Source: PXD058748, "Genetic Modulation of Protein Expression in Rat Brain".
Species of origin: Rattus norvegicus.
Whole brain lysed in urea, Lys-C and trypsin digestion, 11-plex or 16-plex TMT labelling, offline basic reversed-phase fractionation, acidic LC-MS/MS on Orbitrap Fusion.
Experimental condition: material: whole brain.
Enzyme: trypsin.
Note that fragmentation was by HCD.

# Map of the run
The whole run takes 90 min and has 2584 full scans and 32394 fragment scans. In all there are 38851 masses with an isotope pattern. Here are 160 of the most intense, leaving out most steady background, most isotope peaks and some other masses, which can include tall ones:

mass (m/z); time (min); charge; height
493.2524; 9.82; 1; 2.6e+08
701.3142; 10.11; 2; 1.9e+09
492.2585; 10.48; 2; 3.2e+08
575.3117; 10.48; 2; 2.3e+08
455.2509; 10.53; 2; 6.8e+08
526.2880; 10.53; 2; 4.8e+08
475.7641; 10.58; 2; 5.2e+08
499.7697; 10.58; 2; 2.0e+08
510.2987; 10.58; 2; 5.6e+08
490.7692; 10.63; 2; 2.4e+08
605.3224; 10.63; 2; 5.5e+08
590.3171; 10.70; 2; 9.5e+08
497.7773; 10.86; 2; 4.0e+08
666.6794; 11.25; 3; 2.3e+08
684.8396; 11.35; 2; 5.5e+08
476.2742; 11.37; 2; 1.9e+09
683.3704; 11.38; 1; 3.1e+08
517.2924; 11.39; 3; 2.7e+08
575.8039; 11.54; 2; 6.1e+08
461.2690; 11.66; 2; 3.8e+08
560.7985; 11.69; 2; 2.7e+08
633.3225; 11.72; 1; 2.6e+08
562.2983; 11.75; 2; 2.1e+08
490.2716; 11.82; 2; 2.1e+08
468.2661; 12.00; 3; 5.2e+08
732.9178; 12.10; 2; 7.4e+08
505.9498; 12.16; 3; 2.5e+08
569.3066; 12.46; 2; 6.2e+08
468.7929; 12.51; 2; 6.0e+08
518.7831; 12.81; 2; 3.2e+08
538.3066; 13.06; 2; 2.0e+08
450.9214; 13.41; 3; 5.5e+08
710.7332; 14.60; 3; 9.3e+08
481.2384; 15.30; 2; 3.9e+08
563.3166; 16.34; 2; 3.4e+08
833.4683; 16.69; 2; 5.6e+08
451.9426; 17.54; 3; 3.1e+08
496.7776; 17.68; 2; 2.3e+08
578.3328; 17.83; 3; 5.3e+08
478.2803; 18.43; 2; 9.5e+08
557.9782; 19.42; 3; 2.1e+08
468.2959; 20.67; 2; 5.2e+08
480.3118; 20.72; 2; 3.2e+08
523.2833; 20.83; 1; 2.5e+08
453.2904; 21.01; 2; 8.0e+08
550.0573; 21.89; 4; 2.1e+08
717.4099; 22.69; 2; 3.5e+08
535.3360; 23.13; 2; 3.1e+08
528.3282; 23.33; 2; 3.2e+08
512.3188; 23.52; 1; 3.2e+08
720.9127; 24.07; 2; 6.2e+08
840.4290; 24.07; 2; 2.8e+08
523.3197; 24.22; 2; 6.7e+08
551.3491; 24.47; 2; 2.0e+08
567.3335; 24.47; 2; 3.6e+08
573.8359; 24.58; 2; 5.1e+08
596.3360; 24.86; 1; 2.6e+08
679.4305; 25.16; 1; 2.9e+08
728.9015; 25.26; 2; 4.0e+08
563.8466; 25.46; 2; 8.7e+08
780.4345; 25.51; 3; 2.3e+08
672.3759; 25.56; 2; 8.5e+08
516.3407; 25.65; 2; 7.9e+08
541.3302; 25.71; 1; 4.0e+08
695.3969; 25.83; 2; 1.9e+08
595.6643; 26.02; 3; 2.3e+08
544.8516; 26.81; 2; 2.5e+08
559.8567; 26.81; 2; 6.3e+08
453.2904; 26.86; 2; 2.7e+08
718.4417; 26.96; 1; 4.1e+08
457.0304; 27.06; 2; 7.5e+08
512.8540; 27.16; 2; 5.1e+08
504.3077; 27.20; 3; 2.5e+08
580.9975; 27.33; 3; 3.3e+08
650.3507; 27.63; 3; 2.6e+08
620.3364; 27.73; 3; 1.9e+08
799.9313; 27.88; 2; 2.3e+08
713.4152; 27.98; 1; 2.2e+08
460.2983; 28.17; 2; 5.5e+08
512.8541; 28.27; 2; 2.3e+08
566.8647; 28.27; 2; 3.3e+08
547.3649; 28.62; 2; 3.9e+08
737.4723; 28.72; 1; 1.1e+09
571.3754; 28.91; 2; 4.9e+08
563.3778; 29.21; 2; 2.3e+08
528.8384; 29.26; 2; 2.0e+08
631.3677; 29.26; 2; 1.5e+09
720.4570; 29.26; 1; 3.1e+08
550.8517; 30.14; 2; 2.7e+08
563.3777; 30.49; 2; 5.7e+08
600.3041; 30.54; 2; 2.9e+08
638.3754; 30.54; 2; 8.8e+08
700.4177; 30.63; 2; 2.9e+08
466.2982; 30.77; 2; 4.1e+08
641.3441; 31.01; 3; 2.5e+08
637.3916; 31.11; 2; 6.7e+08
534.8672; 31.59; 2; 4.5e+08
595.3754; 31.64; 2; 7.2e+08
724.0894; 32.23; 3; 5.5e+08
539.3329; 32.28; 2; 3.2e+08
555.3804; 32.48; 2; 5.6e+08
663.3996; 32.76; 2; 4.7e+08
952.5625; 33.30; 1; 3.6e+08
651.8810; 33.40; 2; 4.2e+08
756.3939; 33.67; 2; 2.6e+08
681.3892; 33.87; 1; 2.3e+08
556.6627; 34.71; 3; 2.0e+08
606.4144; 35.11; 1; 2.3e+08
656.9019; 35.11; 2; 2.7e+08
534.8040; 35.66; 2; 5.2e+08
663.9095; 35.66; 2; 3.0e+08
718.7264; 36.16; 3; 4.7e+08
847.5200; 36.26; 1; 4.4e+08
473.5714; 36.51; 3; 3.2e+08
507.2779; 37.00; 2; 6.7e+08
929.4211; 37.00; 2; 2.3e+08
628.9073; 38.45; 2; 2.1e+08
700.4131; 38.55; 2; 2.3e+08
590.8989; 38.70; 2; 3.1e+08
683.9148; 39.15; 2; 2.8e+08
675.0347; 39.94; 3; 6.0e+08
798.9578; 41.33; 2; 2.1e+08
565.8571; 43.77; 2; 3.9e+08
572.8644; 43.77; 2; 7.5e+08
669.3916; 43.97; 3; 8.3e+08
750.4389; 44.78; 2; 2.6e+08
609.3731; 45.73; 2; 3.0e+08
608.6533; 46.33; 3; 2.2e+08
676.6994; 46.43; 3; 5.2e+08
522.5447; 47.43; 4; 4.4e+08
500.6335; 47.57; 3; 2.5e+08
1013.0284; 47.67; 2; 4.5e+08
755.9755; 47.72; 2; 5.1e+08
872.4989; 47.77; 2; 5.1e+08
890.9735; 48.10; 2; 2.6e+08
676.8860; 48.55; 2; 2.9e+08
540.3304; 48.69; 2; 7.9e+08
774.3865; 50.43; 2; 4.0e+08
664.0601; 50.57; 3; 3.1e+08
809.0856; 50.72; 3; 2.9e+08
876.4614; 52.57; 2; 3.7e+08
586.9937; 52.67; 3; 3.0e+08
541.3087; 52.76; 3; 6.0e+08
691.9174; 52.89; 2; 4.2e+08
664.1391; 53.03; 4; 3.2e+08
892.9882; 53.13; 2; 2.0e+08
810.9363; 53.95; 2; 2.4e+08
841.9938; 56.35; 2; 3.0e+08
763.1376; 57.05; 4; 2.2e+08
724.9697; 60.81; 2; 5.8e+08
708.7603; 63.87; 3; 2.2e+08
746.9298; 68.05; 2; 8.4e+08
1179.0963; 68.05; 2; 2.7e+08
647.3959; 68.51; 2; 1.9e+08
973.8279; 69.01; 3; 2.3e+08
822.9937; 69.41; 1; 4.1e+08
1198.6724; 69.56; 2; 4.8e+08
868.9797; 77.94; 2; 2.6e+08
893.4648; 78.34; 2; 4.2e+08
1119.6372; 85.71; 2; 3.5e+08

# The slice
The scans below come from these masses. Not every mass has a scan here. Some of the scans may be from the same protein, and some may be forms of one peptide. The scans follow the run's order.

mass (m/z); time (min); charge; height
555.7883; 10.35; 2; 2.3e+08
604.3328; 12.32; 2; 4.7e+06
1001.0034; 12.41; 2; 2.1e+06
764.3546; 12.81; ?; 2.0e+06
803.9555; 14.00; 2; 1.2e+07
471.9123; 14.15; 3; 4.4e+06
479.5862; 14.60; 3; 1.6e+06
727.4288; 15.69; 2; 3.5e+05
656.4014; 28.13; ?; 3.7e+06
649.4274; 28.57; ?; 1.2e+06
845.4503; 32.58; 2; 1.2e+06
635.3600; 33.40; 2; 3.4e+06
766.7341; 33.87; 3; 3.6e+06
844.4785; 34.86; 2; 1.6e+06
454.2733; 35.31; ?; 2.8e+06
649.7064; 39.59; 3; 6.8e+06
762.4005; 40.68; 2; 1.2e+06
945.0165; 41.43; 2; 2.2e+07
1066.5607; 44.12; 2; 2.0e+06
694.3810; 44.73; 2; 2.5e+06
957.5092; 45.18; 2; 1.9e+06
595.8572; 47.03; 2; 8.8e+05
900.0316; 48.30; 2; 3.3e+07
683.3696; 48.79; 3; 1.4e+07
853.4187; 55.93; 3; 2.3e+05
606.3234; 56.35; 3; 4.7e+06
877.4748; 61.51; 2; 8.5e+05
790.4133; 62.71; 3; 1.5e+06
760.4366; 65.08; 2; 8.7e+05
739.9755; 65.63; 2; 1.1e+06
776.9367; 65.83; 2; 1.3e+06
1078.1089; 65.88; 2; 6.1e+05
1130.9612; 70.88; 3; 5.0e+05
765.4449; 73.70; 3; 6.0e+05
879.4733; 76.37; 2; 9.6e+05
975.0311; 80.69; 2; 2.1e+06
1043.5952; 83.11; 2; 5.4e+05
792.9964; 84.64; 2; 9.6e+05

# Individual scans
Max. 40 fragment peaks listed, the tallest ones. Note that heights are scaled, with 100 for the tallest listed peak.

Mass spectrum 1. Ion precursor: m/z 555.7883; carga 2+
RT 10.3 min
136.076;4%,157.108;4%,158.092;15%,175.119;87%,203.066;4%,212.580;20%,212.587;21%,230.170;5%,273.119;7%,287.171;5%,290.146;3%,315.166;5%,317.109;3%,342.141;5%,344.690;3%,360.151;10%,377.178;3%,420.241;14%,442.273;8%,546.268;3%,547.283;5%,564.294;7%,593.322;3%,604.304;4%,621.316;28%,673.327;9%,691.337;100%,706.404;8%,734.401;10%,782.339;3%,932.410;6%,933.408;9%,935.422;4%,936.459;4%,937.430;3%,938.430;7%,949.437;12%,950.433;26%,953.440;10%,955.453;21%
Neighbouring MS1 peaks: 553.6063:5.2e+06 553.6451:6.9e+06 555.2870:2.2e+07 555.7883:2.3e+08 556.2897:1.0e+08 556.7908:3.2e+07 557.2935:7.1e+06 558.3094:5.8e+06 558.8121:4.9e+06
Potential peptides:
1. (tmtpro)-DSGGISDR (confidence 99%)
From: Cd99 protein (Cd99, B4F7A5)
Ion assignments:
157.108  y1-H2O
158.092  y1-NH3
175.119  y1
203.066  int. SD
273.119  y2-NH3
290.146  y2
315.166  int. SGGI
360.151  y3-NH3
377.178  y3
420.241  b1
547.283  y5
564.294  b3
593.322  a4
604.304  y6
621.316  b4
673.327  y7-H2O
691.337  y7
706.404  a5
734.401  b5
936.459  b7

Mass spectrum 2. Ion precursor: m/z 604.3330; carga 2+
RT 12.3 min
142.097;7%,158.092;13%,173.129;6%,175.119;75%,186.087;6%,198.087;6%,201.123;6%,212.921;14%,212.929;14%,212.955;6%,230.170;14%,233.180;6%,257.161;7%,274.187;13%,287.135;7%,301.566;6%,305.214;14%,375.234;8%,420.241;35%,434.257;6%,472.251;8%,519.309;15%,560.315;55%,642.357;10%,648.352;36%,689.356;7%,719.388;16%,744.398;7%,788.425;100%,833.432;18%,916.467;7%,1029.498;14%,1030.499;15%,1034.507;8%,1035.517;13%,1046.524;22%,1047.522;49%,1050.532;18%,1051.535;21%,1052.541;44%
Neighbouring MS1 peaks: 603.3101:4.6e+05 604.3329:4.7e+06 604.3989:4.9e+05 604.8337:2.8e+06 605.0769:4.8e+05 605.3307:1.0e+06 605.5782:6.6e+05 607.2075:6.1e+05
Potential peptides:
1. (tmtpro)-DVEANTVR (confidence 99%)
From: Rap guanine nucleotide exchange factor 4 (Rapgef4, D3KR63)
Ion assignments:
158.092  y1-NH3
173.129  int. TV-CO
175.119  y1
186.087  int. AN
201.123  int. TV
257.161  y2-NH3
274.187  y2
287.135  int. ANT
305.214  tag ion
375.234  y3
420.241  b1
472.251  y4-NH3
519.309  b2
560.315  y5
648.352  b3
689.356  y6
719.388  b4
788.425  y7
833.432  b5
916.467  b6-H2O

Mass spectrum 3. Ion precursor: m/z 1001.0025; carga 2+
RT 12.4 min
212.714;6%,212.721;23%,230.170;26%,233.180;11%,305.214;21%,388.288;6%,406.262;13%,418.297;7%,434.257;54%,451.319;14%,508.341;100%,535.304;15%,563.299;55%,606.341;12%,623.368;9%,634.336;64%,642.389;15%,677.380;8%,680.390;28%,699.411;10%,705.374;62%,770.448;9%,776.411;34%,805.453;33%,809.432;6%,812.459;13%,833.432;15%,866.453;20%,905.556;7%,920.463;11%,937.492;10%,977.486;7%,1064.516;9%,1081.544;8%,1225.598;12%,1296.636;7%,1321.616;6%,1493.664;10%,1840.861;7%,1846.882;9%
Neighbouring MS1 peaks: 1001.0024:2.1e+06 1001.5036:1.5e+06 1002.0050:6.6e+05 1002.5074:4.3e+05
Potential peptides:
1. (tmtpro)-EEAAAGSGSAGEGDGK(tmtpro) (confidence 99%)
From: 26S proteasome non-ATPase regulatory subunit 3 (Psmd3, A6HIT6)
Ion assignments:
305.214  tag ion
406.262  a1
434.257  b1
451.319  y1
508.341  y2
535.304  a2
563.299  b2
606.341  a3
623.368  y3
634.336  b3
677.380  a4
680.390  y4
705.374  b4
776.411  b5
809.432  y5
833.432  b6
866.453  y6
920.463  b7
937.492  y7
977.486  b8
1064.516  b9
1081.544  y9
1225.598  y11
1296.636  y12
1321.616  b12
1493.664  b14

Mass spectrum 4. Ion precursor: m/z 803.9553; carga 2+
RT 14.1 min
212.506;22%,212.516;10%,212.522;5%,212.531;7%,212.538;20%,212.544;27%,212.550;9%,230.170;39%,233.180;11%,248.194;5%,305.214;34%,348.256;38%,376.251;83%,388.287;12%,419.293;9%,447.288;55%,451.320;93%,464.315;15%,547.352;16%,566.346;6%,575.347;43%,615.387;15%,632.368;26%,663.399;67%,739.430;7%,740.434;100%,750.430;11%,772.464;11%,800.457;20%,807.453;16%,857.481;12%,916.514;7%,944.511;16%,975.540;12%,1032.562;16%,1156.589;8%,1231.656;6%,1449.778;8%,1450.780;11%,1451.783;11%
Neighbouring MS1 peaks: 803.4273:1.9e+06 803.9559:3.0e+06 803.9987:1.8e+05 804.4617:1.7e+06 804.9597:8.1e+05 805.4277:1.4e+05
Potential peptides:
1. (tmtpro)-AAQGPAGSPDK(tmtpro) (confidence 99%)
From: SRC kinase signaling inhibitor 1 (Srcin1, Q9QXY2)
Ion assignments:
305.214  tag ion
348.256  a1
376.251  b1
419.293  a2
447.288  b2
451.320  y1
547.352  a3
566.346  y2
575.347  b3
632.368  b4
663.399  y3
750.430  y4
772.464  a6
800.457  b6
807.453  y5
857.481  b7
916.514  a8
944.511  b8
975.540  y7
1032.562  y8
1156.589  b10
1231.656  y10

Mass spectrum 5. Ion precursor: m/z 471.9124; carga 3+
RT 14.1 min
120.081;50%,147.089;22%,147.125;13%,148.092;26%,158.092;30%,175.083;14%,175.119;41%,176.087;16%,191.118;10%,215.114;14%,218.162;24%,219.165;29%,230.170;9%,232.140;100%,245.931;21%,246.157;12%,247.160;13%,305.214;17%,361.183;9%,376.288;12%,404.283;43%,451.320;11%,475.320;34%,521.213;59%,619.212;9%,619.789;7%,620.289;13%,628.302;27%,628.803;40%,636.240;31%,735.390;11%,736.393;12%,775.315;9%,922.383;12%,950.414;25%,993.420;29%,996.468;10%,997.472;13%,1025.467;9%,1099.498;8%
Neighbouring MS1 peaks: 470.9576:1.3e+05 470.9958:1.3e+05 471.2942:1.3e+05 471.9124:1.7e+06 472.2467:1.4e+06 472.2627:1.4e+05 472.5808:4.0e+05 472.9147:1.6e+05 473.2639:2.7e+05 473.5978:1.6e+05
Potential peptides:
1. (tmtpro)-VAFRDC(cam)EGR (confidence 99%)
From: Fascin (Fscn1, P85845)
Ion assignments:
120.081  imm F
158.092  y1-NH3
175.119  y1
215.114  y2-NH3
232.140  y2
305.214  tag ion
361.183  y3
376.288  a1
404.283  b1
475.320  b2
521.213  y4
619.212  y5-NH3
636.240  y5
775.315  y6-NH3
922.383  y7-NH3
993.420  y8-NH3

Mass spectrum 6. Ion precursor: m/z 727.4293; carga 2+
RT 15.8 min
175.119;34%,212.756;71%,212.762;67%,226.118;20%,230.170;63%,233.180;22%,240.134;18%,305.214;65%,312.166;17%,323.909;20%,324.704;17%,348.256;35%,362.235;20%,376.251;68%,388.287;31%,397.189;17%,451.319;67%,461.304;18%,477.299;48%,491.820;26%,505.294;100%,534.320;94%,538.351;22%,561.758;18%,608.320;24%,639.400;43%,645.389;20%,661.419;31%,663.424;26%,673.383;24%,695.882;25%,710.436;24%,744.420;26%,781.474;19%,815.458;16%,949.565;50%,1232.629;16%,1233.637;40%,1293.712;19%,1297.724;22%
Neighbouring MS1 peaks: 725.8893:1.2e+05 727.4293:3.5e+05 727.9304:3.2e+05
Potential peptides:
1. (tmtpro)-AEPAAATSK(tmtpro) (confidence 99%)
From: SAYSVFN motif domain containing 1 (Saysd1, A0ABK0LMX8)
Ion assignments:
240.134  int. PAA
305.214  tag ion
348.256  a1
376.251  b1
451.319  y1
477.299  a2
505.294  b2
538.351  y2
639.400  y3
645.389  a4
673.383  b4
710.436  y4
744.420  b5
781.474  y5
815.458  b6
949.565  y7

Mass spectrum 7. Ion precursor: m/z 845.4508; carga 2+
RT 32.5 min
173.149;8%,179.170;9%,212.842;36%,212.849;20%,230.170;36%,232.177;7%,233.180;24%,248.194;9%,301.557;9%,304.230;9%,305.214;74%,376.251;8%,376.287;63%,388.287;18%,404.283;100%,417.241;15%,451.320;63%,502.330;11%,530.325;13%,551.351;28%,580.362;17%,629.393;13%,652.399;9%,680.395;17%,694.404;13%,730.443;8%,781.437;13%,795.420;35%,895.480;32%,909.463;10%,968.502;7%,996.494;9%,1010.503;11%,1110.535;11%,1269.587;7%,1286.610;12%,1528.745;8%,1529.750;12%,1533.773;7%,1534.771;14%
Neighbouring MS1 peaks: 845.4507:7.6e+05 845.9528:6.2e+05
Potential peptides:
1. (tmtpro)-VFEDNSNEK(tmtpro) (confidence 99%)
From: 17S U2 SnRNP complex component HTATSF1 (Htatsf1, A6KSQ2)
Ion assignments:
305.214  tag ion
376.287  a1
404.283  b1
451.320  y1
551.351  b2
580.362  y2
652.399  a3
680.395  b3
694.404  y3
781.437  y4
795.420  b4
895.480  y5
909.463  b5
968.502  a6
996.494  b6
1010.503  y6
1110.535  b7
1269.587  y8-NH3
1286.610  y8

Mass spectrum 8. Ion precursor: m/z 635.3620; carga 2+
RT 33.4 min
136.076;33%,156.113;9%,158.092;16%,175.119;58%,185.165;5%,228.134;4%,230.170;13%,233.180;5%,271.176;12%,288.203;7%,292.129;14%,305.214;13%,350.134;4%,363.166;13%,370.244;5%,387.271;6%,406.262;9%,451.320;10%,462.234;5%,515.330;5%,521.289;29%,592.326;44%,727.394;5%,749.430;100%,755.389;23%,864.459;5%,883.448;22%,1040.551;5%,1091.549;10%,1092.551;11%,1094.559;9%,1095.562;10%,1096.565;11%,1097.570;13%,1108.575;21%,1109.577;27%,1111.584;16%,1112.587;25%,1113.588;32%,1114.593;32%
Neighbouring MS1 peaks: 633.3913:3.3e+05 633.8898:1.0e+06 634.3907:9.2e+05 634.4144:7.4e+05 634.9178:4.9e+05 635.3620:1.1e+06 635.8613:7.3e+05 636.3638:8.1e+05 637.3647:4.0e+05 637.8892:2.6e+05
Potential peptides:
1. (tmtpro)-TDAYQVLR (confidence 99%)
From: MIA SH3 domain ER export factor 3 (Mia3, A0ABK0LMS4)
Ion assignments:
136.076  imm Y
158.092  y1-NH3
175.119  y1
228.134  int. QV
271.176  y2-NH3
288.203  y2
292.129  int. YQ
305.214  tag ion
350.134  int. DAY
363.166  int. AYQ
370.244  y3-NH3
387.271  y3
406.262  b1
462.234  int. AYQV
515.330  y4
521.289  b2
592.326  b3
727.394  a4
749.430  y6
755.389  b4
864.459  y7
883.448  b5

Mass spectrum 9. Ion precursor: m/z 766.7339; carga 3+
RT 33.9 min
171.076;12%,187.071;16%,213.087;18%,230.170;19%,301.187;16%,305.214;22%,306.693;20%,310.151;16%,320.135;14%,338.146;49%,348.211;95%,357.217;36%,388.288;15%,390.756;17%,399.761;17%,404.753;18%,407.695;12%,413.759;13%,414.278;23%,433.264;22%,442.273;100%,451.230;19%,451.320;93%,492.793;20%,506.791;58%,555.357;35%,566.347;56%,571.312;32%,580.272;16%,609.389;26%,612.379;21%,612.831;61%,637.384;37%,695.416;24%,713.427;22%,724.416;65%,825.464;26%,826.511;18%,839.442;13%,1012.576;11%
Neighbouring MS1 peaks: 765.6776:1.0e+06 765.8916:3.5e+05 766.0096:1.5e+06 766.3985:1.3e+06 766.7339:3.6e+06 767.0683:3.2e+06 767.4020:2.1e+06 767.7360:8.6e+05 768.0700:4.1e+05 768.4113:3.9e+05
Potential peptides:
1. (tmtpro)-HLGTLGEETAC(cam)TSADK(tmtpro) (confidence 99%)
From: Myosin phosphatase Rho interacting protein (Mprip, A0A0G2JUR5)
Ion assignments:
187.071  int. GE
305.214  tag ion
306.693  b3++
348.211  b4-H2O++
357.217  b4++
404.753  b5-H2O++
413.759  b5++
414.278  a1
433.264  b6-H2O++
442.273  b1
451.320  y1
506.791  b7++
555.357  b2
566.347  y2
571.312  b8++
612.379  b3
612.831  b9-H2O++
637.384  y3
695.416  b4-H2O
713.427  b4
724.416  y4
825.464  y5
826.511  b5
1012.576  b7

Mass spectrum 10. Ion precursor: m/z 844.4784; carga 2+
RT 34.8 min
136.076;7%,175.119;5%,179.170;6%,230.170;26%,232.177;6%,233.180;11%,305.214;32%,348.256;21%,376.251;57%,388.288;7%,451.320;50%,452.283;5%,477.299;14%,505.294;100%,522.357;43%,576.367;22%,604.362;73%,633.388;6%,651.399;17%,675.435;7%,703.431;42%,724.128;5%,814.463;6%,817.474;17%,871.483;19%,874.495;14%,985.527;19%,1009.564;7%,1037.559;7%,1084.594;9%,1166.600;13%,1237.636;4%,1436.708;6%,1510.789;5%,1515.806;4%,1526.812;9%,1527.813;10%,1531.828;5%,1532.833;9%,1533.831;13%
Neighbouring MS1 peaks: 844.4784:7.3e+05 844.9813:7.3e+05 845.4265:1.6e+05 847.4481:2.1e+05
Potential peptides:
1. (tmtpro)-AEVVNGYEAK(tmtpro) (confidence 99%)
From: Ankyrin repeat domain 13a (Ankrd13a, A0A8I5ZL63)
Ion assignments:
136.076  imm Y
305.214  tag ion
348.256  a1
376.251  b1
451.320  y1
477.299  a2
505.294  b2
522.357  y2
576.367  a3
604.362  b3
633.388  y3-H2O
651.399  y3
675.435  a4
703.431  b4
814.463  y4
817.474  b5
871.483  y5
874.495  b6
985.527  y6
1009.564  a7
1037.559  b7
1084.594  y7
1166.600  b8
1237.636  b9

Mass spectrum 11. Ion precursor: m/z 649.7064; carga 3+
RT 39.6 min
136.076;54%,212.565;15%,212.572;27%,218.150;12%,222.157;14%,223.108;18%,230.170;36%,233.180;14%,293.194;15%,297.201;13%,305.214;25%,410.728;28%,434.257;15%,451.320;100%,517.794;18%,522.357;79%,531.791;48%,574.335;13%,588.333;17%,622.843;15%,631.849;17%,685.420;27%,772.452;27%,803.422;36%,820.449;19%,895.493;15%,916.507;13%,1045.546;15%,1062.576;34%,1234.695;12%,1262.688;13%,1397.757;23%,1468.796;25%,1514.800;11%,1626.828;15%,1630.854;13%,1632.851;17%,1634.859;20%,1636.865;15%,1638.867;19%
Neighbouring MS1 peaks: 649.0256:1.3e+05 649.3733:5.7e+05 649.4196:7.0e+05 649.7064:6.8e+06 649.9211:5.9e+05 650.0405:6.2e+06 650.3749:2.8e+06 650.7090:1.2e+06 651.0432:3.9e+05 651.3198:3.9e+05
Potential peptides:
1. (tmtpro)-ERTEIELSYAK(tmtpro) (confidence 99%)
From: Formin-binding protein 1 (Fnbp1, Q8R511)
Ion assignments:
136.076  imm Y
305.214  tag ion
410.728  b4++
434.257  b1
451.320  y1
522.357  y2
531.791  b6++
588.333  b7++
622.843  b8-H2O++
631.849  b8++
685.420  y3
772.452  y4
803.422  b4-NH3
820.449  b4
916.507  b5-NH3
1045.546  b6-NH3
1062.576  b6
1234.695  a8
1262.688  b8

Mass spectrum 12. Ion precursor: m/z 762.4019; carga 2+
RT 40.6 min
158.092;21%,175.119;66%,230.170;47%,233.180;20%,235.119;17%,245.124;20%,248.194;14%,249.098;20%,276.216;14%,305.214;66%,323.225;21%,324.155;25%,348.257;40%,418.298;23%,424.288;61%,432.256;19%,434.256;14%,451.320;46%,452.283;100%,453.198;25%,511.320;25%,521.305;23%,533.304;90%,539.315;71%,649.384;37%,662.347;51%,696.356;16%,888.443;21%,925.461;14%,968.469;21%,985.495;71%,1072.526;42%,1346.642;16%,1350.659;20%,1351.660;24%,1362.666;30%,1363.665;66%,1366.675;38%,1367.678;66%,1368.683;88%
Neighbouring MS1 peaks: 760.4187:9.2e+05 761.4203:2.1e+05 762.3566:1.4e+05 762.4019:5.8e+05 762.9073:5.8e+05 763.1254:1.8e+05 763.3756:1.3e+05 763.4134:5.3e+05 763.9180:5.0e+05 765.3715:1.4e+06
Potential peptides:
1. (tmtpro)-FSPPEETGLSR (confidence 99%)
From: MIA SH3 domain ER export factor 3 (Mia3, A0ABK0LMS4)
Ion assignments:
158.092  y1-NH3
175.119  y1
245.124  y2-NH3
305.214  tag ion
324.155  int. PPE
424.288  a1
432.256  y4
452.283  b1
453.198  int. PPEE
511.320  a2
521.305  b2-H2O
533.304  y5
539.315  b2
662.347  y6
888.443  y8
968.469  y9-NH3
985.495  y9
1072.526  y10

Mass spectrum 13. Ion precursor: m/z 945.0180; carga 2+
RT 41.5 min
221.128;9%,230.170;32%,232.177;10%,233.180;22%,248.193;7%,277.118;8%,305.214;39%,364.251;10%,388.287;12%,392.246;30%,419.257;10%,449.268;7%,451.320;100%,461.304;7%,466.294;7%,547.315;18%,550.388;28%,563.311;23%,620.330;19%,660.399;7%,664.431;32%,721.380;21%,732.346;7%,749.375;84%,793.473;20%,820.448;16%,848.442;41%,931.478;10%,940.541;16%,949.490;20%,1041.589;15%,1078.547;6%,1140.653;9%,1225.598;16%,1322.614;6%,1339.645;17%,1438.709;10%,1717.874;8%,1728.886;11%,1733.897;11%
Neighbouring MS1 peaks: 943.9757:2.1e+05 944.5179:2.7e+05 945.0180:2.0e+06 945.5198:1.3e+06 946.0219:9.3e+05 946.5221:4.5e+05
Potential peptides:
1. (tmtpro)-SGNGEVTFENVK(tmtpro) (confidence 99%)
From: Electrogenic aspartate/glutamate antiporter SLC25A12, mitochondrial (Slc25a12, F1LX07)
Ion assignments:
277.118  int. FE
305.214  tag ion
364.251  a1
392.246  b1
449.268  b2
451.320  y1
550.388  y2
563.311  b3
620.330  b4
664.431  y3
721.380  a5
732.346  b5-NH3
749.375  b5
793.473  y4
820.448  a6
848.442  b6
931.478  b7-H2O
940.541  y5
949.490  b7
1041.589  y6
1078.547  b8-H2O
1140.653  y7
1225.598  b9
1322.614  b10-NH3
1339.645  b10
1438.709  b11

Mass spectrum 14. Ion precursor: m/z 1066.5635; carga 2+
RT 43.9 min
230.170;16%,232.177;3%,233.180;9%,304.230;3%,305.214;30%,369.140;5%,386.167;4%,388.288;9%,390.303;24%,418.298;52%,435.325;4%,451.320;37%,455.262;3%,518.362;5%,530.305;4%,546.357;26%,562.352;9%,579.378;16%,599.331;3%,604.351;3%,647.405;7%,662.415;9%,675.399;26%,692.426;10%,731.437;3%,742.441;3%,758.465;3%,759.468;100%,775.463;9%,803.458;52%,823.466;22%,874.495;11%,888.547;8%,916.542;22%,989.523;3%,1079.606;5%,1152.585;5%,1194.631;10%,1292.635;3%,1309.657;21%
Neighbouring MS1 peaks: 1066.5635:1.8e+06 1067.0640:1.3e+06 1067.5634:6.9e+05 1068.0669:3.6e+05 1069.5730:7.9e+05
Potential peptides:
1. (tmtpro)-LQEQIYDDPM(ox)QK(tmtpro) (confidence 99%)
From: Protein piccolo (Pclo, Q9JKS6)
Ion assignments:
305.214  tag ion
386.167  int. QEQ
390.303  a1
418.298  b1
451.320  y1
518.362  a2
546.357  b2
562.352  y2-NH3
579.378  y2
647.405  a3
662.415  y3-CH4SO
675.399  b3
759.468  y4-CH4SO
775.463  a4
803.458  b4
823.466  y4
874.495  y5-CH4SO
888.547  a5
916.542  b5
989.523  y6-CH4SO
1079.606  b6
1152.585  y7-CH4SO
1194.631  b7
1292.635  b8-NH3
1309.657  b8

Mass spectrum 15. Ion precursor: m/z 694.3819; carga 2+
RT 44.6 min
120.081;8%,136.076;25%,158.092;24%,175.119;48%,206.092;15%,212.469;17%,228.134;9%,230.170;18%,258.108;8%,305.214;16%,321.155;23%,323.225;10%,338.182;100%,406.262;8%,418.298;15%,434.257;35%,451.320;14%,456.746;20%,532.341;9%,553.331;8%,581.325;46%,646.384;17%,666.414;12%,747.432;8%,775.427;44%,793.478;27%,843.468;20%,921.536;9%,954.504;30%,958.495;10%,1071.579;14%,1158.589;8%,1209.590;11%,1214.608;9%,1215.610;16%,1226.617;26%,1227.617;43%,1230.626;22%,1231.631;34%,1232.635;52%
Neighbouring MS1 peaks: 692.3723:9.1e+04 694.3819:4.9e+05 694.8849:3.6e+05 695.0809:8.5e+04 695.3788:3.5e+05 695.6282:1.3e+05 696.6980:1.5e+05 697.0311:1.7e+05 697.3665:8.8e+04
Potential peptides:
1. (tmtpro)-EFIVQEYR (confidence 99%)
From: Melanoma-associated antigen E1 (Magee1, A1A5P9)
Ion assignments:
120.081  imm F
136.076  imm Y
158.092  y1-NH3
175.119  y1
228.134  int. VQ
258.108  int. QE
305.214  tag ion
321.155  y2-NH3
338.182  y2
406.262  a1
434.257  b1
553.331  a2
581.325  b2
666.414  a3
793.478  b4
921.536  b5
954.504  y7

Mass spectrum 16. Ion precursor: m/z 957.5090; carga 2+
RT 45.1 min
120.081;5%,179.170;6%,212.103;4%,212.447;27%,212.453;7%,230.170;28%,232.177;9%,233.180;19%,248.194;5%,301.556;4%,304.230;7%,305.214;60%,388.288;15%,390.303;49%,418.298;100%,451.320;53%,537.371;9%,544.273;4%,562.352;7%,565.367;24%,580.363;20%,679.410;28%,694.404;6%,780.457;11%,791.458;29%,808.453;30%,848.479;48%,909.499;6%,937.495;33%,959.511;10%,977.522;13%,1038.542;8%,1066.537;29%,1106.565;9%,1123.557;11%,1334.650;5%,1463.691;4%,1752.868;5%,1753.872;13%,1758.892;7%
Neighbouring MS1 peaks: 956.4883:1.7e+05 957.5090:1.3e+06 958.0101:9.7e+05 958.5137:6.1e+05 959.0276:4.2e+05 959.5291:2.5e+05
Potential peptides:
1. (tmtpro)-LFNEEEGPNEK(tmtpro) (confidence 99%)
From: 17S U2 SnRNP complex component HTATSF1 (Htatsf1, A6KSQ2)
Ion assignments:
120.081  imm F
212.103  int. PN
305.214  tag ion
390.303  a1
418.298  b1
451.320  y1
537.371  a2
562.352  y2-H2O
565.367  b2
580.363  y2
679.410  b3
694.404  y3
780.457  a4
791.458  y4
808.453  b4
848.479  y5
909.499  a5
937.495  b5
959.511  y6-H2O
977.522  y6
1038.542  a6
1066.537  b6
1106.565  y7
1123.557  b7
1334.650  b9
1463.691  b10

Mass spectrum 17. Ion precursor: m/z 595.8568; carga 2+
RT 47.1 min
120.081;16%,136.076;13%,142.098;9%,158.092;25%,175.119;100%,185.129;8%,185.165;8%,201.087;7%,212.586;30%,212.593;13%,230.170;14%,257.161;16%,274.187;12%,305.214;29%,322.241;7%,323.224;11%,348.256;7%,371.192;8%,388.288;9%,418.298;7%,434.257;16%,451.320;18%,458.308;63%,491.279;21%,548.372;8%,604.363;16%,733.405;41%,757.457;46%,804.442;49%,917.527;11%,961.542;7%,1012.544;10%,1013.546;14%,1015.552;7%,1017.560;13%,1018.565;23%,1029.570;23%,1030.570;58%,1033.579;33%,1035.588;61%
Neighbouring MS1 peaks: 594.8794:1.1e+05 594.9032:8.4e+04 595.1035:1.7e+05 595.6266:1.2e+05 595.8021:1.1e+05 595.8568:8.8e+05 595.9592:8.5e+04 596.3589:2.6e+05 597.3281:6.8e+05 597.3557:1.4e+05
Potential peptides:
1. (tmtpro)-EGIEALVR (confidence 95%)
From: Similar to F-box and leucine-rich repeat protein 2 (Predicted), isoform CRA_a (Fbxl2, A6I3N0)
Ion assignments:
158.092  y1-NH3
175.119  y1
185.129  int. AL
201.087  int. EA
257.161  y2-NH3
274.187  y2
305.214  tag ion
371.192  int. GIEA
434.257  b1
458.308  y4
491.279  b2
604.363  b3
733.405  b4
757.457  y7
804.442  b5
917.527  b6

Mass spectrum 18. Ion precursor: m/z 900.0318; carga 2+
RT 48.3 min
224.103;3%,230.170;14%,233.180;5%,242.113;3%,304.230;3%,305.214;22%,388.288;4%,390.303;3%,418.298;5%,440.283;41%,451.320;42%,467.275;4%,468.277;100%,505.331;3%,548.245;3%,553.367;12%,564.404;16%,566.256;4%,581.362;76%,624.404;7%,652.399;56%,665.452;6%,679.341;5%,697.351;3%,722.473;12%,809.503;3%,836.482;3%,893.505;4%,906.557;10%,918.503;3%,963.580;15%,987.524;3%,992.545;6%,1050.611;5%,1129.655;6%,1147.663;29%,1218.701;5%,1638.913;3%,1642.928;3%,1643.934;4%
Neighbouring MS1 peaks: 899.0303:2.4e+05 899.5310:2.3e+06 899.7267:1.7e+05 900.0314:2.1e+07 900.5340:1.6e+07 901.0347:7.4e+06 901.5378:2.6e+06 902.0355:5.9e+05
Potential peptides:
1. (tmtpro)-YLAPSGPSGTLK(tmtpro) (confidence 99%)
From: Fascin (Fscn1, P85845)
Ion assignments:
224.103  int. PSG-H2O
242.113  int. PSG
305.214  tag ion
440.283  a1
451.320  y1
468.277  b1
553.367  a2
564.404  y2
581.362  b2
624.404  a3
652.399  b3
665.452  y3
722.473  y4
809.503  y5
836.482  b5
893.505  b6
906.557  y6
963.580  y7
1050.611  y8
1129.655  y9-H2O
1147.663  y9
1218.701  y10

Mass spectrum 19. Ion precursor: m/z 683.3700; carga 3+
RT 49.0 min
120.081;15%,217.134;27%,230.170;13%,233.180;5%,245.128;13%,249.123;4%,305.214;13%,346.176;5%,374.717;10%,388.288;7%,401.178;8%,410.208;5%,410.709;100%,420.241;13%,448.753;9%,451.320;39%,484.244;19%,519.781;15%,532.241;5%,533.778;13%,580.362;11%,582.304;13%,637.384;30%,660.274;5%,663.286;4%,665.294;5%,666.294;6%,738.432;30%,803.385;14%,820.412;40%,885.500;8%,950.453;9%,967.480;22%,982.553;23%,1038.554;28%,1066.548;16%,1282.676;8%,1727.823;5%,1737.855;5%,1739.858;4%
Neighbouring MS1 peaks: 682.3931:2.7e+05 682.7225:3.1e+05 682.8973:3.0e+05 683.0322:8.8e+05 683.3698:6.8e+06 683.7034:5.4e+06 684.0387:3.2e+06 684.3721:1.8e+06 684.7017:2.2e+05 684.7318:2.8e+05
Potential peptides:
1. (tmtpro)-DREDFVPFTGEK(tmtpro) (confidence 99%)
From: Tropomodulin-2 (Tmod2, P70566)
Ion assignments:
120.081  imm F
217.134  int. PF-CO
245.128  int. PF
249.123  int. FT
305.214  tag ion
346.176  int. PFT
401.178  int. RED
410.709  b4++
420.241  b1
451.320  y1
484.244  b5++
532.241  int. PFTGE
533.778  b6++
580.362  y2
582.304  b7++
637.384  y3
738.432  y4
803.385  b4-NH3
820.412  b4
885.500  y5
950.453  b5-NH3
967.480  b5
982.553  y6
1038.554  a6
1066.548  b6

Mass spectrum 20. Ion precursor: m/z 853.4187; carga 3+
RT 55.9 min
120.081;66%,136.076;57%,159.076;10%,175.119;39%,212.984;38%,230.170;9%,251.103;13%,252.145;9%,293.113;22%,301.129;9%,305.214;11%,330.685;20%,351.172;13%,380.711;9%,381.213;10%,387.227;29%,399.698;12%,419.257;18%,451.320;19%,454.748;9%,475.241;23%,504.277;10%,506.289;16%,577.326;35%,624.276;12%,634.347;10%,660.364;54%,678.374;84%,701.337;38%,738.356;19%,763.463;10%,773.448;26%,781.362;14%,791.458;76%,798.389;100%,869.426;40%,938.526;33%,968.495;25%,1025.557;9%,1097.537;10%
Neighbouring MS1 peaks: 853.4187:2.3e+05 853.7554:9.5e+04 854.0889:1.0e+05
Potential peptides:
1. (tmtpro)-NSATLFSASDYEVAPPEYHR (confidence 99%)
From: Mortality factor 4-like protein 1 (Morf4l1, Q6AYU1)
Ion assignments:
120.081  imm F
136.076  imm Y
159.076  int. SA
175.119  y1
293.113  int. YE
301.129  int. YH
305.214  tag ion
351.172  y5++
399.698  y6++
419.257  b1
475.241  y3
506.289  b2
577.326  b3
624.276  int. PPEYH
660.364  b4-H2O
678.374  b4
701.337  y5
763.463  a5
773.448  b5-H2O
781.362  y6-NH3
791.458  b5
798.389  y6
869.426  y7
938.526  b6
968.495  y8
1025.557  b7
1097.537  y9

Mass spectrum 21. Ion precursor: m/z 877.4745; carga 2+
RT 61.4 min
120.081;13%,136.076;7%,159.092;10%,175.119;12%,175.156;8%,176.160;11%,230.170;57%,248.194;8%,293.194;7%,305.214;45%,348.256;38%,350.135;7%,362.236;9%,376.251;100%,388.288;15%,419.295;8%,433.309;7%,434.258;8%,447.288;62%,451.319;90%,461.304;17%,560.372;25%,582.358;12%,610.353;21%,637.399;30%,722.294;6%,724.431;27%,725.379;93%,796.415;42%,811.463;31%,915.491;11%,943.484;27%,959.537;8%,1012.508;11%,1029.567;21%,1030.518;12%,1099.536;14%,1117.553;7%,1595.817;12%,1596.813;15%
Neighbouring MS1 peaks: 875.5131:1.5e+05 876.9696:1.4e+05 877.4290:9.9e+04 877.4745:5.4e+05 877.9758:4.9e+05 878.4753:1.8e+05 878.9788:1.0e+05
Potential peptides:
1. (tmtpro)-AAYDAFSSWK(tmtpro) (confidence 99%)
From: Succinate-semialdehyde dehydrogenase, mitochondrial (Aldh5a1, P51650)
Ion assignments:
120.081  imm F
136.076  imm Y
159.092  imm W
305.214  tag ion
348.256  a1
350.135  int. AYD
376.251  b1
419.295  a2
433.309  y1-H2O
447.288  b2
451.319  y1
582.358  a3
610.353  b3
637.399  y2
724.431  y3
725.379  b4
796.415  b5
811.463  y4
915.491  a6
943.484  b6
1012.508  b7-H2O
1029.567  y6
1030.518  b7
1099.536  b8-H2O
1117.553  b8

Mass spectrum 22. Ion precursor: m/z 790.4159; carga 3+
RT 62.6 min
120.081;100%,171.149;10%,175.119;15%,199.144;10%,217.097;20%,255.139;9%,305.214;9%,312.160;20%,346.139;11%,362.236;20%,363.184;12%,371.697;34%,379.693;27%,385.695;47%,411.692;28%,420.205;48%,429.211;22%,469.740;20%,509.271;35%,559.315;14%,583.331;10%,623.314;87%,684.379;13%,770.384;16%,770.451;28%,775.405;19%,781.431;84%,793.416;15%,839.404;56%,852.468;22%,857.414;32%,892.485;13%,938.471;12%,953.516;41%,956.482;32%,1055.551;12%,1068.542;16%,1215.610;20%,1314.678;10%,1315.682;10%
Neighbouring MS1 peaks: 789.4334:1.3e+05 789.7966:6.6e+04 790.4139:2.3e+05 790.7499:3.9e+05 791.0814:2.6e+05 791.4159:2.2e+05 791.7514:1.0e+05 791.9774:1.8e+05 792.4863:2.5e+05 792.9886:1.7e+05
Potential peptides:
1. (tmtpro)-GM(ox)NFSVVVFDTAPTGHTLR (confidence 99%)
From: ATPase Get3 (Get3, G3V9T7)
Ion assignments:
120.081  imm F
171.149  int. VV-CO
175.119  y1
199.144  int. VV
305.214  tag ion
362.236  b1
509.271  b2
559.315  b3-CH4SO
583.331  y5
623.314  b3
684.379  y6
770.384  b4
781.431  y7
793.416  b5-CH4SO
839.404  b5-H2O
852.468  y8
857.414  b5
892.485  b6-CH4SO
938.471  b6-H2O
953.516  y9
956.482  b6
1055.551  b7
1068.542  y10
1215.610  y11
1314.678  y12
1315.682  y12 13C

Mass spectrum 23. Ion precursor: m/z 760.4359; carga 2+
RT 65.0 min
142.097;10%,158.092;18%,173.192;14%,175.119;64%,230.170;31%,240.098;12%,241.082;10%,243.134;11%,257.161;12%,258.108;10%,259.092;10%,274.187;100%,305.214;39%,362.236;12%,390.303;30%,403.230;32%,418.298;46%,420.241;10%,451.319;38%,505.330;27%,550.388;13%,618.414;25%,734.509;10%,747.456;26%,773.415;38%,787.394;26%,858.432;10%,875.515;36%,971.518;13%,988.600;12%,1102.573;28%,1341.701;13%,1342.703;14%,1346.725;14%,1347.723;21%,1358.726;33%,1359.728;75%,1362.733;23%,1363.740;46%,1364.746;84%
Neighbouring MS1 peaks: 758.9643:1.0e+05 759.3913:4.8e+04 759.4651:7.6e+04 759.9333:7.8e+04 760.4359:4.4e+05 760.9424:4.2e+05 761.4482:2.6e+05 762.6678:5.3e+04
Potential peptides:
1. (tmtpro)-LSLEQLEEVR (confidence 99%)
From: Phosphorylase b kinase gamma catalytic chain, liver/testis isoform (Phkg2, P31325)
Ion assignments:
158.092  y1-NH3
175.119  y1
240.098  int. EQ-H2O
241.082  int. EE-H2O
243.134  int. LE
257.161  y2-NH3
258.108  int. EQ
259.092  int. EE
274.187  y2
305.214  tag ion
390.303  a1
403.230  y3
418.298  b1
505.330  b2
618.414  b3
747.456  b4
773.415  y6
875.515  b5
988.600  b6
1102.573  y9

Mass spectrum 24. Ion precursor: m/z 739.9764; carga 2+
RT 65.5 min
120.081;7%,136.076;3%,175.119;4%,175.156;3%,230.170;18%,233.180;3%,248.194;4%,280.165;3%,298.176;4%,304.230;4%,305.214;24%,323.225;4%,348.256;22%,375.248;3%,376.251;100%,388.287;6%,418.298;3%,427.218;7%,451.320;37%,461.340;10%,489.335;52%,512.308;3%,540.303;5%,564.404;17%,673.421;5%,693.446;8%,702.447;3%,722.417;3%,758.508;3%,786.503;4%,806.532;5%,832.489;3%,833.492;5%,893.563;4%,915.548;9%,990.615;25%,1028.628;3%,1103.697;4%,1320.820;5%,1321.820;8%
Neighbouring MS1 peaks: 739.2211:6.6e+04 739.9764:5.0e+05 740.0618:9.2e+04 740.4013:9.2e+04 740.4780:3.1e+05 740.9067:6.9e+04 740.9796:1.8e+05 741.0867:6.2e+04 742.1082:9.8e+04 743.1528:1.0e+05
Potential peptides:
1. (tmtpro)-ALPSLELK(tmtpro) (confidence 99%)
From: ATP synthase subunit s, mitochondrial (Dmac2l, Q5XIM4)
Ion assignments:
280.165  int. LPS-H2O
298.176  int. LPS
305.214  tag ion
348.256  a1
376.251  b1
427.218  int. PSLE
451.320  y1
461.340  a2
489.335  b2
540.303  int. PSLEL
564.404  y2
673.421  b4
693.446  y3
758.508  a5
786.503  b5
806.532  y4
893.563  y5
915.548  b6
990.615  y6
1028.628  b7
1103.697  y7

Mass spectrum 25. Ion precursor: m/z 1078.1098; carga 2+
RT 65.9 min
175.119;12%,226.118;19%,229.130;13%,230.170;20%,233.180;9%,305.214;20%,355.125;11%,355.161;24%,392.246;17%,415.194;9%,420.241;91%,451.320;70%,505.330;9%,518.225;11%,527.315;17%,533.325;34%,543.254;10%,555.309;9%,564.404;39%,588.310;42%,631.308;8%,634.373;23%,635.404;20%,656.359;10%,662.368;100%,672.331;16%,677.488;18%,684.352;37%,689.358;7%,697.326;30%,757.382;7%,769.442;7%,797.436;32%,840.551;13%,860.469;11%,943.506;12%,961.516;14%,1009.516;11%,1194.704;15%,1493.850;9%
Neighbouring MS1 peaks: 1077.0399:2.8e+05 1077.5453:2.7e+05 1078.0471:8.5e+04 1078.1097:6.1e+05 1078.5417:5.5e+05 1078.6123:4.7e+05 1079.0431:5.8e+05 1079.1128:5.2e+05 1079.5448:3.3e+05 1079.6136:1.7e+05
Potential peptides:
1. (tmtpro)-DLEPTTPQEYILK(tmtpro) (confidence 99%)
From: Intraflagellar transport protein 56 (Ift56, Q5U2N8)
Ion assignments:
226.118  int. PQ
305.214  tag ion
355.161  int. PQE
392.246  a1
420.241  b1
451.320  y1
505.330  a2
518.225  int. PQEY
533.325  b2
564.404  y2
631.308  int. PQEYI
634.373  a3
662.368  b3
677.488  y3
840.551  y4
860.469  b5
943.506  b6-H2O
961.516  b6
1194.704  y7
1493.850  y10

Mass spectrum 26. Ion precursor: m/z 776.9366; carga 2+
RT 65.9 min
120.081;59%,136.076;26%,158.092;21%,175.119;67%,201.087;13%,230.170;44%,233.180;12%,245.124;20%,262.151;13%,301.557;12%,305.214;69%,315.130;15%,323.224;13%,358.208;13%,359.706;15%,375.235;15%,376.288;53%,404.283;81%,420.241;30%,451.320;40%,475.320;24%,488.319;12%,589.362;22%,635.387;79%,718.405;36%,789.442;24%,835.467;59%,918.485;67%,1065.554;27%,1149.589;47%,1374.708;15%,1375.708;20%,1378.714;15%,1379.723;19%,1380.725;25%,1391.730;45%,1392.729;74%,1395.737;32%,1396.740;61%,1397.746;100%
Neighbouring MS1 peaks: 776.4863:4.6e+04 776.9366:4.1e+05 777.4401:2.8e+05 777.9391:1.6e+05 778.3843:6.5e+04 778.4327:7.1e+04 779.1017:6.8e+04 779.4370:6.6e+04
Potential peptides:
1. (tmtpro)-VANEAEFILSR (confidence 99%)
From: Lipopolysaccharide-responsive and beige-like anchor protein (Lrba, A0A0G2JYR4)
Ion assignments:
120.081  imm F
158.092  y1-NH3
175.119  y1
201.087  int. EA
245.124  y2-NH3
262.151  y2
305.214  tag ion
315.130  int. ANE
358.208  y3-NH3
375.235  y3
376.288  a1
404.283  b1
475.320  b2
488.319  y4
589.362  b3
635.387  y5
718.405  b4
789.442  b5
835.467  y7
918.485  b6
1065.554  b7
1149.589  y10

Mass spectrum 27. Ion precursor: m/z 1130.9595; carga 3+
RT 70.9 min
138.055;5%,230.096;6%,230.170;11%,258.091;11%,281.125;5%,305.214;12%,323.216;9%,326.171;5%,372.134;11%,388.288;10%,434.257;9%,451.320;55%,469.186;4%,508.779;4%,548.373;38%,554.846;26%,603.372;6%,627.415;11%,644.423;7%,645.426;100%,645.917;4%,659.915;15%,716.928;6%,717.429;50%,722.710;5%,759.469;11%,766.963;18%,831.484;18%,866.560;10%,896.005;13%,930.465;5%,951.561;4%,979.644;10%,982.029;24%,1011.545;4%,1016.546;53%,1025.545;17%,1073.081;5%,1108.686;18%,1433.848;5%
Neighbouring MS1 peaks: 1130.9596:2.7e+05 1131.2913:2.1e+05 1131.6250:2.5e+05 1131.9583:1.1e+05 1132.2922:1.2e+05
Potential peptides:
1. (tmtpro)-EK(tmtpro)IEPIDVEEGDSIVLPC(cam)NPPK(tmtpro) (confidence 99%)
From: Neural cell adhesion molecule L1-like protein (Chl1, M0RC17)
Ion assignments:
230.096  int. PC(cam)-CO
258.091  int. PC(cam)
305.214  tag ion
323.216  y3++
326.171  int. PID
372.134  int. PC(cam)N
434.257  b1
451.320  y1
469.186  int. PC(cam)NP
508.779  y6++
548.373  y2
554.846  b4++
603.372  b5++
627.415  y3-H2O
645.426  y3
659.915  b6++
717.429  b7++
759.469  y4
766.963  b8++
831.484  b9++
866.560  b2
896.005  b10++
979.644  b3
982.029  b12++
1016.546  y6
1025.545  b13++
1073.081  b14-H2O++
1108.686  b4
1433.848  b7

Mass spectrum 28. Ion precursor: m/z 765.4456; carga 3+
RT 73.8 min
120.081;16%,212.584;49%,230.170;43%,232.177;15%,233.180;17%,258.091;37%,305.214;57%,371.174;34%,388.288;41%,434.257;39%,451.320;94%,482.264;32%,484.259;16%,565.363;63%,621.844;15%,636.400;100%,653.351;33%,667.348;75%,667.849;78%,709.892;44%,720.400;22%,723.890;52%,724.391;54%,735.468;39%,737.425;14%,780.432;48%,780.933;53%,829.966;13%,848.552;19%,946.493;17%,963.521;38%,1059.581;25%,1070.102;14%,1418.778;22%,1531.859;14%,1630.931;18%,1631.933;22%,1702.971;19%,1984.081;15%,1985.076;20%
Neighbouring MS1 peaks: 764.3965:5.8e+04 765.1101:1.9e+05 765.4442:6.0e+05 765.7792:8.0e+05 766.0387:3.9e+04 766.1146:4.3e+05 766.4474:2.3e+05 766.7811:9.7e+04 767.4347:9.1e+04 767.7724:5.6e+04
Potential peptides:
1. (tmtpro)-EFRPEIPC(cam)ILVANK(tmtpro) (confidence 99%)
From: RAB, member of RAS oncogene family like 2 (Rabl2, A0A0G2QC52)
Ion assignments:
120.081  imm F
258.091  int. PC(cam)
305.214  tag ion
371.174  int. IPC(cam)
434.257  b1
451.320  y1
482.264  b5++
484.259  int. IPC(cam)I
565.363  y2
636.400  y3
667.348  b8++
667.849  b8++ 13C
720.400  b3-NH3
723.890  b9++
724.391  b9++ 13C
735.468  y4
737.425  b3
780.432  b10++
780.933  b10++ 13C
829.966  b11++
848.552  y5
946.493  b5-NH3
963.521  b5
1059.581  b6-NH3

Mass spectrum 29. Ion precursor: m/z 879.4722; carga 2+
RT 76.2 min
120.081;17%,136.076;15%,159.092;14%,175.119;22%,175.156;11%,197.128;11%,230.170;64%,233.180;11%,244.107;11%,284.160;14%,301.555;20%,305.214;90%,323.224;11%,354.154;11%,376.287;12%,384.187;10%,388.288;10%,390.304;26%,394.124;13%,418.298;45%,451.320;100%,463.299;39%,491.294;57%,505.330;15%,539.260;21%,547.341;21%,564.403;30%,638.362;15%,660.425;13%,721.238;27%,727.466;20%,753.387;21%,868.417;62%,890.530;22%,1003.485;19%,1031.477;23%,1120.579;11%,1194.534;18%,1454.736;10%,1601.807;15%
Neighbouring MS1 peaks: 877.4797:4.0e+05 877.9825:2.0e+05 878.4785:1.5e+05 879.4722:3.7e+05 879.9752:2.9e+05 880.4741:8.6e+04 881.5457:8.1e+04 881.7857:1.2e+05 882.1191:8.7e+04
Potential peptides:
1. (tmtpro)-WFDDYYLK(tmtpro) (confidence 99%)
From: Metabotropic glutamate receptor 5 (Grm5, P31424)
Ion assignments:
120.081  imm F
136.076  imm Y
159.092  imm W
305.214  tag ion
394.124  int. DDY
451.320  y1
463.299  a1
491.294  b1
564.403  y2
638.362  b2
727.466  y3
753.387  b3
868.417  b4
890.530  y4
1003.485  a5
1031.477  b5
1120.579  y6
1194.534  b6

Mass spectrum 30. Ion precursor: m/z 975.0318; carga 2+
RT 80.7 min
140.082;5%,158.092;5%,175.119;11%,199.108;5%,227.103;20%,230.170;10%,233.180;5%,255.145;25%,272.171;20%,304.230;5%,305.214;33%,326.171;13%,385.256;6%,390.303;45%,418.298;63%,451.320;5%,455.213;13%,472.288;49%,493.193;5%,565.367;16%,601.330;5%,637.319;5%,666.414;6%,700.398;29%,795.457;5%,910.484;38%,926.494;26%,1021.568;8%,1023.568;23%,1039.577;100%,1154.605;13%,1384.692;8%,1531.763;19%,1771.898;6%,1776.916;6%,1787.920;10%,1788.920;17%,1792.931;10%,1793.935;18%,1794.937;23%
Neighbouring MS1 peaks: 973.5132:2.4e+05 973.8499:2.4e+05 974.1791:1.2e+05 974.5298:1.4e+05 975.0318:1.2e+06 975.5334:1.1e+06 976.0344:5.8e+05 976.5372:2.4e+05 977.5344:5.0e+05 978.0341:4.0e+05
Potential peptides:
1. (tmtpro)-IFTEDLPEVESLPR (confidence 99%)
From: VPS39 subunit of HOPS complex (Vps39, A0A0G2KA50)
Ion assignments:
158.092  y1-NH3
175.119  y1
199.108  int. PE-CO
227.103  int. PE
255.145  y2-NH3
272.171  y2
305.214  tag ion
326.171  int. DLP
385.256  y3
390.303  a1
418.298  b1
455.213  int. EDLP
472.288  y4
493.193  int. FTED
565.367  b2
601.330  y5
666.414  b3
700.398  y6
795.457  b4
910.484  b5
926.494  y8
1021.568  y9-H2O
1023.568  b6
1039.577  y9
1154.605  y10
1384.692  y12
1531.763  y13

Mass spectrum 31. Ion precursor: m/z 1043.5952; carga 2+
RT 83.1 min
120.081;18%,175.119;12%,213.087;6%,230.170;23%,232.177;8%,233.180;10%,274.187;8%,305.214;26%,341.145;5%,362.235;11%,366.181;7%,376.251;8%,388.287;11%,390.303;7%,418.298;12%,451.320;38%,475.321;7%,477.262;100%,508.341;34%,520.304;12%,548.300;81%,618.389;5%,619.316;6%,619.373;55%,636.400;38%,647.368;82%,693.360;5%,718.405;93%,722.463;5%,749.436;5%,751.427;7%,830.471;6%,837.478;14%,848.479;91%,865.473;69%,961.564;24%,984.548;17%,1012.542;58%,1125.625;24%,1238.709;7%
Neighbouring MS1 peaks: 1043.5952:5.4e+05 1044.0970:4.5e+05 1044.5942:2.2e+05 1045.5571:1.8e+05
Potential peptides:
1. (tmtpro)-GDAVAFFILPDQGK(tmtpro) (confidence 99%)
From: Serpin family A member 4 (Serpina4, A0ABK0LIE8)
Ion assignments:
120.081  imm F
213.087  int. PD
305.214  tag ion
341.145  int. PDQ
362.235  b1
366.181  int. AFF
451.320  y1
477.262  b2
508.341  y2
520.304  a3
548.300  b3
618.389  y3-H2O
619.373  y3-NH3
636.400  y3
647.368  b4
718.405  b5
751.427  y4
830.471  y5-H2O
837.478  a6
848.479  y5
865.473  b6
961.564  y6
984.548  a7
1012.542  b7
1125.625  b8
1238.709  b9

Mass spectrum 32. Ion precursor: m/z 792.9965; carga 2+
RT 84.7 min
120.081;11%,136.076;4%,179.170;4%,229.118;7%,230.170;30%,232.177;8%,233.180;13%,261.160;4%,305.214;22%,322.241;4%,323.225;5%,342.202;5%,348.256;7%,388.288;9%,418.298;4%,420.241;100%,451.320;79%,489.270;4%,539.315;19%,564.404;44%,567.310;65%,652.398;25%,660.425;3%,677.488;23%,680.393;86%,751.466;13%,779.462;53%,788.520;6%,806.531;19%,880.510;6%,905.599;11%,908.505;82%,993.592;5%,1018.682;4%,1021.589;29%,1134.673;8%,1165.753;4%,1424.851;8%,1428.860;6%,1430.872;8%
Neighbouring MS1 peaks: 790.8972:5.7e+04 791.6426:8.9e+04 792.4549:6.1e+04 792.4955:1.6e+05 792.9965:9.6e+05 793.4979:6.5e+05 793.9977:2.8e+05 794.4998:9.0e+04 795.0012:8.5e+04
Potential peptides:
1. (tmtpro)-DFLVEILK(tmtpro) (confidence 99%)
From: SPG11 vesicle trafficking associated, spatacsin (Spg11, A0A0G2JZP7)
Ion assignments:
120.081  imm F
229.118  int. VE
261.160  int. FL
305.214  tag ion
342.202  int. LVE
420.241  b1
451.320  y1
489.270  int. FLVE
539.315  a2
564.404  y2
567.310  b2
652.398  a3
677.488  y3
680.393  b3
751.466  a4
779.462  b4
788.520  y4-H2O
806.531  y4
880.510  a5
905.599  y5
908.505  b5
993.592  a6
1018.682  y6
1021.589  b6
1134.673  b7
1165.753  y7

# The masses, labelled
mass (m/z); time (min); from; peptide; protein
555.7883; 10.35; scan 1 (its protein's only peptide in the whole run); (tmtpro)-DSGGISDR; Cd99 (rests on one peptide)
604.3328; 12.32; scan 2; (tmtpro)-DVEANTVR; Rapgef4
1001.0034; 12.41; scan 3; (tmtpro)-EEAAAGSGSAGEGDGK(tmtpro); Psmd3
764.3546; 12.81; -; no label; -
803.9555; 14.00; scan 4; (tmtpro)-AAQGPAGSPDK(tmtpro); Srcin1
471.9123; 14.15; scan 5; (tmtpro)-VAFRDC(cam)EGR; Fscn1
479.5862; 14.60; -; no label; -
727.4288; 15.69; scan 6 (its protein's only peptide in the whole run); (tmtpro)-AEPAAATSK(tmtpro); Saysd1 (rests on one peptide)
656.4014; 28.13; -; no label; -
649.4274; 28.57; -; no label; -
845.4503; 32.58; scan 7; (tmtpro)-VFEDNSNEK(tmtpro); Htatsf1
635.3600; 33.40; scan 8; (tmtpro)-TDAYQVLR; Mia3
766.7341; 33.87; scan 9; (tmtpro)-HLGTLGEETAC(cam)TSADK(tmtpro); Mprip
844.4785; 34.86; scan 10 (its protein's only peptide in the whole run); (tmtpro)-AEVVNGYEAK(tmtpro); Ankrd13a (rests on one peptide)
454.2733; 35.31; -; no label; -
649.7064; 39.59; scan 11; (tmtpro)-ERTEIELSYAK(tmtpro); Fnbp1
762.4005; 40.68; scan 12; (tmtpro)-FSPPEETGLSR; Mia3
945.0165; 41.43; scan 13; (tmtpro)-SGNGEVTFENVK(tmtpro); Slc25a12
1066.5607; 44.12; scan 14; (tmtpro)-LQEQIYDDPM(ox)QK(tmtpro); Pclo
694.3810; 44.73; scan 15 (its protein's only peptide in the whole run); (tmtpro)-EFIVQEYR; Magee1 (rests on one peptide)
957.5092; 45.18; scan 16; (tmtpro)-LFNEEEGPNEK(tmtpro); Htatsf1
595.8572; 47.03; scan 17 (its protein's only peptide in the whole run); (tmtpro)-EGIEALVR; Fbxl2 (rests on one peptide)
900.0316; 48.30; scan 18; (tmtpro)-YLAPSGPSGTLK(tmtpro); Fscn1
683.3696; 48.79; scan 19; (tmtpro)-DREDFVPFTGEK(tmtpro); Tmod2
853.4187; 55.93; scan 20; (tmtpro)-NSATLFSASDYEVAPPEYHR; Morf4l1
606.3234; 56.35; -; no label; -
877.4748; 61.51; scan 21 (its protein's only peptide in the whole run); (tmtpro)-AAYDAFSSWK(tmtpro); Aldh5a1 (rests on one peptide)
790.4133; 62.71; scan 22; (tmtpro)-GM(ox)NFSVVVFDTAPTGHTLR; Get3
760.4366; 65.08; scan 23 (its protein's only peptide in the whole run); (tmtpro)-LSLEQLEEVR; Phkg2 (rests on one peptide)
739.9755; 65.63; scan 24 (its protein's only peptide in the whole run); (tmtpro)-ALPSLELK(tmtpro); Dmac2l (rests on one peptide)
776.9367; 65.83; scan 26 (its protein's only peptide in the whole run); (tmtpro)-VANEAEFILSR; Lrba (rests on one peptide)
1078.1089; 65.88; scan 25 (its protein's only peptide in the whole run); (tmtpro)-DLEPTTPQEYILK(tmtpro); Ift56 (rests on one peptide)
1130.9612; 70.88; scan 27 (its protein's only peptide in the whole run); (tmtpro)-EK(tmtpro)IEPIDVEEGDSIVLPC(cam)NPPK(tmtpro); Chl1 (rests on one peptide)
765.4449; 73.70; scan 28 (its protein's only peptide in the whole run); (tmtpro)-EFRPEIPC(cam)ILVANK(tmtpro); Rabl2 (rests on one peptide)
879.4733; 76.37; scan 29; (tmtpro)-WFDDYYLK(tmtpro); Grm5
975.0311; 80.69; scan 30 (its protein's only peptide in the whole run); (tmtpro)-IFTEDLPEVESLPR; Vps39 (rests on one peptide)
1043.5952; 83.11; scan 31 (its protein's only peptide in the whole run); (tmtpro)-GDAVAFFILPDQGK(tmtpro); Serpina4 (rests on one peptide)
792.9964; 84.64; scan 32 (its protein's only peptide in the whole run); (tmtpro)-DFLVEILK(tmtpro); Spg11 (rests on one peptide)

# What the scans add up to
- Scans 5 and 18: 2 peptides of Fascin (Fscn1, P85845). These scans cover residues 221-241 of its 493 residues.
- Scans 7 and 16: 2 peptides of 17S U2 SnRNP complex component HTATSF1 (Htatsf1, A6KSQ2). These scans cover residues 719-738 of its 776 residues.
- Scans 8 and 12: 2 peptides of MIA SH3 domain ER export factor 3 (Mia3, A0ABK0LMS4). These scans cover residues 259-266 and 613-623 of its 1968 residues.